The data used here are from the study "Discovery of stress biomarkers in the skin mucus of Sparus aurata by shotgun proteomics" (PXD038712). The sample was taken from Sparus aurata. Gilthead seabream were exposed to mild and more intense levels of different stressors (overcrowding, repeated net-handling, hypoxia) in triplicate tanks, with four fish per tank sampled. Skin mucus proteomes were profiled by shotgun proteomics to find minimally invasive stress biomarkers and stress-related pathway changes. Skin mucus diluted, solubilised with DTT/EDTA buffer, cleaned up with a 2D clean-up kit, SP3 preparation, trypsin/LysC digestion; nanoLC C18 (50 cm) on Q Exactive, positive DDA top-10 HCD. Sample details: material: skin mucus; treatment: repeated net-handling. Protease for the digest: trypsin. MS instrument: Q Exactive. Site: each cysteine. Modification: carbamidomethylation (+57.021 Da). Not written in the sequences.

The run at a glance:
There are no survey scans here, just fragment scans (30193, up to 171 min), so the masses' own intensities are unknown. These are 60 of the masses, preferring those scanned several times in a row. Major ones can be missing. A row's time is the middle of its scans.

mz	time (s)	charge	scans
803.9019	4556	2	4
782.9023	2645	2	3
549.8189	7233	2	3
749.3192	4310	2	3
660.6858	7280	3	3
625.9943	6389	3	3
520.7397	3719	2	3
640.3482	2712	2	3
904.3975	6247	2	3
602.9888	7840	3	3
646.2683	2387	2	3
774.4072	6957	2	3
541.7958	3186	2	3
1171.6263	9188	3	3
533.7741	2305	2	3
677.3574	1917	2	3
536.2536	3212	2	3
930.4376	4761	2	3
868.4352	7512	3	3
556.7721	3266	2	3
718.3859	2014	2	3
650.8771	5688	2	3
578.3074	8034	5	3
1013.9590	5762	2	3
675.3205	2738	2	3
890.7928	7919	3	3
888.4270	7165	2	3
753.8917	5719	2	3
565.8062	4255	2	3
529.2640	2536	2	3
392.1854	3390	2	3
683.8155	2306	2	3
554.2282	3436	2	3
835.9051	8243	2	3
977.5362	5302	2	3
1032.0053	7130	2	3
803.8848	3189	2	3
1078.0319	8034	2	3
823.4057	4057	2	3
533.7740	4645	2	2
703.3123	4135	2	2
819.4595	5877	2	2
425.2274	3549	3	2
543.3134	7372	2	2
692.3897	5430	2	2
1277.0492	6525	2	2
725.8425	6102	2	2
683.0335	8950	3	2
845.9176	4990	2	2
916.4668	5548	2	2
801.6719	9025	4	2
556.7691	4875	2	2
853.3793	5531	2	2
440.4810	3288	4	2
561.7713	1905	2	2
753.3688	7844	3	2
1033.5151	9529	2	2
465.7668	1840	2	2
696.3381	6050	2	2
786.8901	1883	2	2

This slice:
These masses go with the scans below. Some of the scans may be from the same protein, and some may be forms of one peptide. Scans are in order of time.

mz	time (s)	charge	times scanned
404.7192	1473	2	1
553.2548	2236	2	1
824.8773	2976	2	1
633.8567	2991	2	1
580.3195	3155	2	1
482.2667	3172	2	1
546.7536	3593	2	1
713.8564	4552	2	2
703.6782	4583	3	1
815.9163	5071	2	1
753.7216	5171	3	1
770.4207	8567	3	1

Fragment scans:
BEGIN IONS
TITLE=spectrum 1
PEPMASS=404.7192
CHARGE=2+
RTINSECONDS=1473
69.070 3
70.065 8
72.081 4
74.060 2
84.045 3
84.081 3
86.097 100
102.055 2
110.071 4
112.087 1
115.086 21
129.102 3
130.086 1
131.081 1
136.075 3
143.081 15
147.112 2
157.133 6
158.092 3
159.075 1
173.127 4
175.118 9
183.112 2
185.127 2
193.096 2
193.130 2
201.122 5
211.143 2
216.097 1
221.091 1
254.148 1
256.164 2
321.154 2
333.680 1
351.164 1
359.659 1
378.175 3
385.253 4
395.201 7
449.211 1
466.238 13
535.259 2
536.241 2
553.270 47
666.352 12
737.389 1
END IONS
Top candidate: AAISAGYR, 0.99
Peak annotations: {"Imm-L/I": 86.097, "Imm-R-NH3": 112.087, "a2": 115.086, "SA-CO internal": 131.081, "Imm-Y": 136.075, "b2": 143.081, "AI-CO internal": 157.133, "y1-NH3": 158.092, "SA internal": 159.075, "IS-CO internal": 173.127, "y1": 175.118, "IS-H2O internal": 183.112, "AI internal": 185.127, "GY-CO internal": 193.096, "IS internal": 201.122, "SAG internal": 216.097, "GY internal": 221.091, "b3": 256.164, "y2-NH3": 321.154, "y6^2": 333.680, "y3-NH3": 378.175, "y3": 395.201, "y4-NH3": 449.211, "y4": 466.238, "y5-H2O": 535.259, "y5-NH3": 536.241, "y5": 553.270, "y6": 666.352, "y7": 737.389}

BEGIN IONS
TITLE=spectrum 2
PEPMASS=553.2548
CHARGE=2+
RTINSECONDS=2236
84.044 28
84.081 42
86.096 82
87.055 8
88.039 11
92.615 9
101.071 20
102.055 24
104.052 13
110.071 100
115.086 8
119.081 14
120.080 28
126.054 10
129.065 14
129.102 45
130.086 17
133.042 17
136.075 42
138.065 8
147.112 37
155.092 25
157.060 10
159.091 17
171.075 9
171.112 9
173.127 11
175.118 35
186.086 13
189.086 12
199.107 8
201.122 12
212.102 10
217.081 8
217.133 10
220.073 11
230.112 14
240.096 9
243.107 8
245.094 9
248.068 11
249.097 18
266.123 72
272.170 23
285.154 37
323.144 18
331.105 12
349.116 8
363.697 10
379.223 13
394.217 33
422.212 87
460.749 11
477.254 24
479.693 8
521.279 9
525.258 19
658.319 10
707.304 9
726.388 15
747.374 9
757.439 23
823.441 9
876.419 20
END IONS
Top candidate: unknown

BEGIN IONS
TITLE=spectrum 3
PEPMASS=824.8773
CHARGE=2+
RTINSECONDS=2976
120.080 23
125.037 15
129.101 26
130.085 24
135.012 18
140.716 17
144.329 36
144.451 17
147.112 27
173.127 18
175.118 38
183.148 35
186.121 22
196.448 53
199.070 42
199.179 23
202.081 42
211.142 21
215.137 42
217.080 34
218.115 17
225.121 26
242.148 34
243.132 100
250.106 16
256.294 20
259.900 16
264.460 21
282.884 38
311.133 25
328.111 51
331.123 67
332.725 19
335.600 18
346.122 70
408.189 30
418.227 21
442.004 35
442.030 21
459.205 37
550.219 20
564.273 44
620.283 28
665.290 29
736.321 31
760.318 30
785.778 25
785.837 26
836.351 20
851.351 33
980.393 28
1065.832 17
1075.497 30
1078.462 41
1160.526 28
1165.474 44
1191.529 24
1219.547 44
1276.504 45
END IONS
Top candidate: ELIQNAEDAGAETCK, 0.99
Peak annotations: {"y1-H2O": 129.101, "y1-NH3": 130.085, "y1": 147.112, "a2": 215.137, "b2-H2O": 225.121, "b2": 243.132, "y3": 408.189, "y6": 665.290, "y7": 736.321, "y8": 851.351, "y9": 980.393, "y11": 1165.474, "y12-NH3": 1276.504}

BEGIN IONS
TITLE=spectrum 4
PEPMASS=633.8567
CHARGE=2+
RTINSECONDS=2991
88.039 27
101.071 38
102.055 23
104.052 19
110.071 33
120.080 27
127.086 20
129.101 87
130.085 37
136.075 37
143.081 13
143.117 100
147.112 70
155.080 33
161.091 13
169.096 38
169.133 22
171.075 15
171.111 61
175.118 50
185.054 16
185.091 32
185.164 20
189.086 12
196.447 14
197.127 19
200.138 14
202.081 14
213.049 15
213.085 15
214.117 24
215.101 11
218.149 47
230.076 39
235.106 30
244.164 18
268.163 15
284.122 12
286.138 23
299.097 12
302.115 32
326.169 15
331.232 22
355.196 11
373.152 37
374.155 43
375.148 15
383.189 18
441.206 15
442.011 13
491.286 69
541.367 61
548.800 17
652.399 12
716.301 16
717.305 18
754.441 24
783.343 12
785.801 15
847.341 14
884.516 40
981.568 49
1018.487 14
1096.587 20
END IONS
Top candidate: AVDPSQQPLLAK, 0.99
Peak annotations: {"Imm-D": 88.039, "Imm-Q": 101.071, "y1-H2O": 129.101, "y1-NH3": 130.085, "a2": 143.117, "y1": 147.112, "b2": 171.111, "y2-H2O": 200.138, "y2": 218.149, "b3": 286.138, "y3": 331.232, "a4": 355.196, "b4": 383.189, "PSQQ internal": 441.206, "y9^2": 491.286, "y5": 541.367, "y10^2": 548.800, "y6-NH3": 652.399, "y8": 884.516, "y9": 981.568, "y10": 1096.587}

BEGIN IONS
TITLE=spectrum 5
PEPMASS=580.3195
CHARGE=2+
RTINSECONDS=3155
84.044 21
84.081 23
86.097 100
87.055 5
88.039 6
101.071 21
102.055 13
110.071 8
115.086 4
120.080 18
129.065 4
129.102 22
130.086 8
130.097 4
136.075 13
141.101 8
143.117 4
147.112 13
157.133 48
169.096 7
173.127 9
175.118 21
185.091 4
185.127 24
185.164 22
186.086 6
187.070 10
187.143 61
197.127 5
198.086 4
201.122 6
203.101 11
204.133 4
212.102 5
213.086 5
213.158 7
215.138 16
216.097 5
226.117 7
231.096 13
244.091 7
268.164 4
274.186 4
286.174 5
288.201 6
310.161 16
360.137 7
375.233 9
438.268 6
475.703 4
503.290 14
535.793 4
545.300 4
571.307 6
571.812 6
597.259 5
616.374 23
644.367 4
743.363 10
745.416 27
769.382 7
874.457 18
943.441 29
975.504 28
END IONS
Top candidate: ALTEEIQTVR, 0.99
Peak annotations: {"Imm-E-H2O": 84.044, "Imm-L/I": 86.097, "Imm-Q": 101.071, "Imm-E": 102.055, "a2": 157.133, "TV-CO internal": 173.127, "y1": 175.118, "b2": 185.127, "LT-CO internal": 187.143, "LT-H2O internal": 197.127, "TV internal": 201.122, "TE-CO internal": 203.101, "TE-H2O internal": 213.086, "LT internal": 215.138, "TE internal": 231.096, "b3-H2O": 268.164, "y2": 274.186, "b3": 286.174, "TEE internal": 360.137, "y3": 375.233, "y4": 503.290, "y9-H2O^2": 535.793, "precursor-H2O^2": 571.307, "precursor-H2O^2 iso1": 571.812, "y5": 616.374, "y6": 745.416, "y7": 874.457, "y8": 975.504}

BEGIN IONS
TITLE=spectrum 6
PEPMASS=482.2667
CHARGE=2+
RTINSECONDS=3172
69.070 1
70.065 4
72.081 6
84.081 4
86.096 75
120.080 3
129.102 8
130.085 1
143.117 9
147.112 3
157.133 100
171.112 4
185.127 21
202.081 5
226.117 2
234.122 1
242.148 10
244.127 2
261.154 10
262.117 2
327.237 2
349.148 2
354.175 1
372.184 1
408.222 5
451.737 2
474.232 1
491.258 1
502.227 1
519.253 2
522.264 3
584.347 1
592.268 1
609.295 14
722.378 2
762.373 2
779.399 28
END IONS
Top candidate: AIGISNFNK, 0.99
Peak annotations: {"Imm-K-NH3": 84.081, "Imm-L/I": 86.096, "Imm-F": 120.080, "y1-H2O": 129.102, "y1-NH3": 130.085, "IG-CO internal": 143.117, "y1": 147.112, "a2": 157.133, "IG internal": 171.112, "b2": 185.127, "SN internal": 202.081, "NF-CO internal": 234.122, "b3": 242.148, "y2-NH3": 244.127, "y2": 261.154, "NF internal": 262.117, "SNF internal": 349.148, "GISN internal": 372.184, "y3": 408.222, "y4": 522.264, "y5-NH3": 592.268, "y5": 609.295, "y6": 722.378, "y7-NH3": 762.373, "y7": 779.399}

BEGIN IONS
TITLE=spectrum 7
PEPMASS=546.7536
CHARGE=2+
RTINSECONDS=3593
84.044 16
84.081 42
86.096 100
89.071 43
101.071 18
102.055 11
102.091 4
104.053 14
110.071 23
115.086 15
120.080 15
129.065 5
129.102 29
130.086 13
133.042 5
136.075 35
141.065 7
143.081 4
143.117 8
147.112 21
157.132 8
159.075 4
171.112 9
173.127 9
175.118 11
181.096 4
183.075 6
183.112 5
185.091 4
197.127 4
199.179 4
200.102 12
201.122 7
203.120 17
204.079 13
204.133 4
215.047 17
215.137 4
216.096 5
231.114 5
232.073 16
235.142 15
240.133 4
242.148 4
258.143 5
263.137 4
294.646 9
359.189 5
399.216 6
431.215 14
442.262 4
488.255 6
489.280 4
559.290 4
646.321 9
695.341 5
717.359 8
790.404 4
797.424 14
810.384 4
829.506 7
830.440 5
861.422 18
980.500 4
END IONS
Top candidate: ACPM[+15.9949]QWGVK, 0.90
Peak annotations: {"Imm-Q-NH3": 84.044, "Imm-K-NH3": 84.081, "Imm-Q": 101.071, "Imm-M": 104.053, "y1-H2O": 129.102, "y1-NH3": 130.086, "Imm-C(cam)": 133.042, "y1": 147.112, "a2": 204.079, "b2": 232.073, "y7-CH4SO^2": 399.216, "y7^2": 431.215, "y4": 489.280, "y7-CH4SO": 797.424, "y7": 861.422}

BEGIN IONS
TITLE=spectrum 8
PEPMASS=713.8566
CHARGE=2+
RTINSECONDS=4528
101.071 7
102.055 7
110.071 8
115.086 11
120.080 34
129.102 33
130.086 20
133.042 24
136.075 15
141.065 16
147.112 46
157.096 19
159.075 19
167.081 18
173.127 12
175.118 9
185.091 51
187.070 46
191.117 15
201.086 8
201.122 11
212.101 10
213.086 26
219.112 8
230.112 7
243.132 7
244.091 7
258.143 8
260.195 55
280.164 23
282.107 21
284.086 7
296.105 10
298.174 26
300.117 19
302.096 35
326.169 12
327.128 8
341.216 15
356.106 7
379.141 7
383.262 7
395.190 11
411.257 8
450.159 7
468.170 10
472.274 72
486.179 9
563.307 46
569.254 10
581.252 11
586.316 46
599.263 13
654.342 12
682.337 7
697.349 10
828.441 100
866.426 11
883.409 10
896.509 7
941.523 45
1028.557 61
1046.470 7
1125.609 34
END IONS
Top candidate: ADDPSLLENPDIK, 0.99
Peak annotations: {"Imm-E": 102.055, "y1-H2O": 129.102, "y1-NH3": 130.086, "y1": 147.112, "PS-CO internal": 157.096, "a2": 159.075, "PS-H2O internal": 167.081, "SL-CO internal": 173.127, "PS internal": 185.091, "b2": 187.070, "SL internal": 201.122, "NP internal": 212.101, "DP internal": 213.086, "LE internal": 243.132, "EN internal": 244.091, "y2": 260.195, "PSL-H2O internal": 280.164, "DPS-H2O internal": 282.107, "b3-H2O": 284.086, "PSL internal": 298.174, "DPS internal": 300.117, "b3": 302.096, "PDI internal": 326.169, "NPD internal": 327.128, "PSLL internal": 411.257, "b5-H2O": 468.170, "y4": 472.274, "b5": 486.179, "y10^2": 563.307, "b6-H2O": 581.252, "y5": 586.316, "b6": 599.263, "PSLLEN internal": 654.342, "y6-H2O": 697.349, "y7": 828.441, "y8": 941.523, "y9": 1028.557, "y10": 1125.609}

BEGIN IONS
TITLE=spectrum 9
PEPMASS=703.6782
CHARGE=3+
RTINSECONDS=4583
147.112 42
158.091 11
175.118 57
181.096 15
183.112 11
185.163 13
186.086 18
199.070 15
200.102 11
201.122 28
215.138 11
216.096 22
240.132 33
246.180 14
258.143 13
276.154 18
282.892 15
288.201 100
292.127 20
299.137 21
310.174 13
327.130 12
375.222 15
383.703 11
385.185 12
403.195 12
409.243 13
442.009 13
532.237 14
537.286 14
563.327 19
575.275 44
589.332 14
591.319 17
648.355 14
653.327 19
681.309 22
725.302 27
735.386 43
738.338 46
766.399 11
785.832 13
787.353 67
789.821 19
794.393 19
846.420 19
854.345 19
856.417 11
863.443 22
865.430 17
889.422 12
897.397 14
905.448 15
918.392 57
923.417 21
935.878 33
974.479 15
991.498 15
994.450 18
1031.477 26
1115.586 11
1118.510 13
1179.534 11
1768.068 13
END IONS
Top candidate: SAREEVDMLSQQSSSVVEK, 0.99
Peak annotations: {"y1": 147.112, "b3^2": 158.091, "y2-H2O": 258.143, "y2": 276.154, "y3": 375.222, "y6": 648.355, "y7": 735.386, "b7": 787.353, "y8-NH3": 846.420, "y8": 863.443, "b8": 918.392, "y9-NH3": 974.479, "y9": 991.498, "b9": 1031.477, "b10": 1118.510}

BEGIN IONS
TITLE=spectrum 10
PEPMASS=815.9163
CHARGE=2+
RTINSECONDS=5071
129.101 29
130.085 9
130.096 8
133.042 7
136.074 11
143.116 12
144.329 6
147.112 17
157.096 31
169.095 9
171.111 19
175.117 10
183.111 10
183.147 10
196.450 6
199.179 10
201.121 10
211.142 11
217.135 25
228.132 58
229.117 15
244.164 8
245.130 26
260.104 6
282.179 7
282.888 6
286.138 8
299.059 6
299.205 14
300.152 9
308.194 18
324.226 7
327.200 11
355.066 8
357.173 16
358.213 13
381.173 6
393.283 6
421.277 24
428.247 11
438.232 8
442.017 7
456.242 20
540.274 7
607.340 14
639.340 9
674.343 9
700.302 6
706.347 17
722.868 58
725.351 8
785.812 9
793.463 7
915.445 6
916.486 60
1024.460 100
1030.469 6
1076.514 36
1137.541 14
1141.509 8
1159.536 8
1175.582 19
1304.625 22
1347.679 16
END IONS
Top candidate: GVAVEVCPISNQVMK, 0.99
Peak annotations: {"a2": 129.101, "y1-NH3": 130.085, "Imm-C(cam)": 133.042, "y1": 147.112, "b2": 157.096, "b3": 228.132, "a4": 299.205, "AVE internal": 300.152, "b4": 327.200, "a5": 428.247, "b5-H2O": 438.232, "b5": 456.242, "PISNQ internal": 540.274, "PISNQV internal": 639.340, "y6": 706.347, "y8": 916.486, "y9": 1076.514, "y10": 1175.582, "y11": 1304.625}

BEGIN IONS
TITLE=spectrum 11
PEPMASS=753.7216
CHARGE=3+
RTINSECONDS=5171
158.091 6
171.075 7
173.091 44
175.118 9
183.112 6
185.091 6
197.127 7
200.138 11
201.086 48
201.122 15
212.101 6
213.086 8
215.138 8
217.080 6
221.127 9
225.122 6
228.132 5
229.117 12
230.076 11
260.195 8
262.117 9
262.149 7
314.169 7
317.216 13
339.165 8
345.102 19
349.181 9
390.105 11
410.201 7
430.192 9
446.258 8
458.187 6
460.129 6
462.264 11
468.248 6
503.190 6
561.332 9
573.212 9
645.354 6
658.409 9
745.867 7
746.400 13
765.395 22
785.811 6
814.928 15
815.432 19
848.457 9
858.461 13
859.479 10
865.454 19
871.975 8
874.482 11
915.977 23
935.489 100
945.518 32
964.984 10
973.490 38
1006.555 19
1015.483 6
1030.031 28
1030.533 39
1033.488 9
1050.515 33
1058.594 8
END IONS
Top candidate: AELDTTVAERDSLGQQVEGLK, 0.99
Peak annotations: {"a2": 173.091, "b2": 201.086, "y2": 260.195, "b3": 314.169, "y3": 317.216, "y4": 446.258, "y14^2": 765.395, "y15^2": 814.928, "y15^2 iso1": 815.432, "y8": 858.461, "y16^2": 865.454, "y17^2": 915.977, "y18-NH3^2": 964.984, "y18^2": 973.490, "y19^2": 1030.031, "y19^2 iso1": 1030.533}
Probably mixed in: GGDDLDPNYVLSSR/2 at m/z 754.36, with y1 175.118, b3 230.076, y2 262.149, b4 345.102, y3 349.181, b5 458.187, y4 462.264, y5 561.332, b6 573.212, y8 935.489, y9 1050.515

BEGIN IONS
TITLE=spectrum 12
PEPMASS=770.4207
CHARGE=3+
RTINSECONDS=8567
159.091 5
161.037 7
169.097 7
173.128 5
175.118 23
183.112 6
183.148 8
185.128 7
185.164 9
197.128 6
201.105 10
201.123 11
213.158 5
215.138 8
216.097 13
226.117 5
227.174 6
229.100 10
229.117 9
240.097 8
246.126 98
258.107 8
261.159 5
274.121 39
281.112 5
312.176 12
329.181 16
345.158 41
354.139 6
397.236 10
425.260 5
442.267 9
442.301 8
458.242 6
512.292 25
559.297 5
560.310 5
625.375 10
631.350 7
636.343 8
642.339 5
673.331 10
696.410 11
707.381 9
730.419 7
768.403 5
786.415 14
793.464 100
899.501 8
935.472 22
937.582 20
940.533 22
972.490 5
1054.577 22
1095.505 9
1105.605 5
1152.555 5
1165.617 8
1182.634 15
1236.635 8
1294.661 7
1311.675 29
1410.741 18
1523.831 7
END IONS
Top candidate: CIALSQLLVEQNFPAISIHR, 0.99
Peak annotations: {"PA internal": 169.097, "LS-CO internal": 173.128, "y1": 175.118, "LS-H2O internal": 183.112, "IA internal": 185.128, "LV-CO internal": 185.164, "LS internal": 201.123, "LV internal": 213.158, "SQ internal": 216.097, "LL internal": 227.174, "VE internal": 229.117, "EQ-H2O internal": 240.097, "a2": 246.126, "EQ internal": 258.107, "b2": 274.121, "y2": 312.176, "LSQ internal": 329.181, "b3": 345.158, "y7^2": 397.236, "y3": 425.260, "LSQL internal": 442.267, "b4": 458.242, "y4": 512.292, "y5": 625.375, "b6": 673.331, "y6": 696.410, "b7-H2O": 768.403, "b7": 786.415, "y7": 793.464, "b8": 899.501, "y8": 940.533, "y9": 1054.577, "y10-NH3": 1165.617, "y10": 1182.634, "y11": 1311.675, "y12": 1410.741, "y13": 1523.831}

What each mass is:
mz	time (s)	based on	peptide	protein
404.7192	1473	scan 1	AAISAGYR	AKR1B1
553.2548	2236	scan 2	unknown	-
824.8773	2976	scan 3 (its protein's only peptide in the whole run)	ELIQNAEDAGAETCK	sacs2 (rests on one peptide)
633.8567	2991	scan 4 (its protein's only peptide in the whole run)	AVDPSQQPLLAK	METTL18 (rests on one peptide)
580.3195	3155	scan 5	ALTEEIQTVR	golgb1
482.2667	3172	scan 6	AIGISNFNK	AKR1B1
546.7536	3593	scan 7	ACPM[+15.9949]QWGVK	AKR1B1
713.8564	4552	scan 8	ADDPSLLENPDIK	AKR1B1
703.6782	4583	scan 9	SAREEVDMLSQQSSSVVEK	golgb1
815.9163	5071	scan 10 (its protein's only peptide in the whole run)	GVAVEVCPISNQVMK	ADA2 (rests on one peptide)
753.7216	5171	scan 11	AELDTTVAERDSLGQQVEGLK	golgb1
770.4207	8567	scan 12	CIALSQLLVEQNFPAISIHR	DDX39A

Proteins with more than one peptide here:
- Scans 1, 6, 7 and 8: 4 peptides of aldose reductase (AKR1B1, A0A671YFB2). These scans cover residues 50-57, 172-180, 239-251 and 314-322 of its 332 residues.
- Scans 5, 9 and 11: 3 peptides of Golgin B1 (golgb1, A0A671VXN4). These scans cover residues 835-853, 1293-1302 and 1709-1729 of its 2993 residues.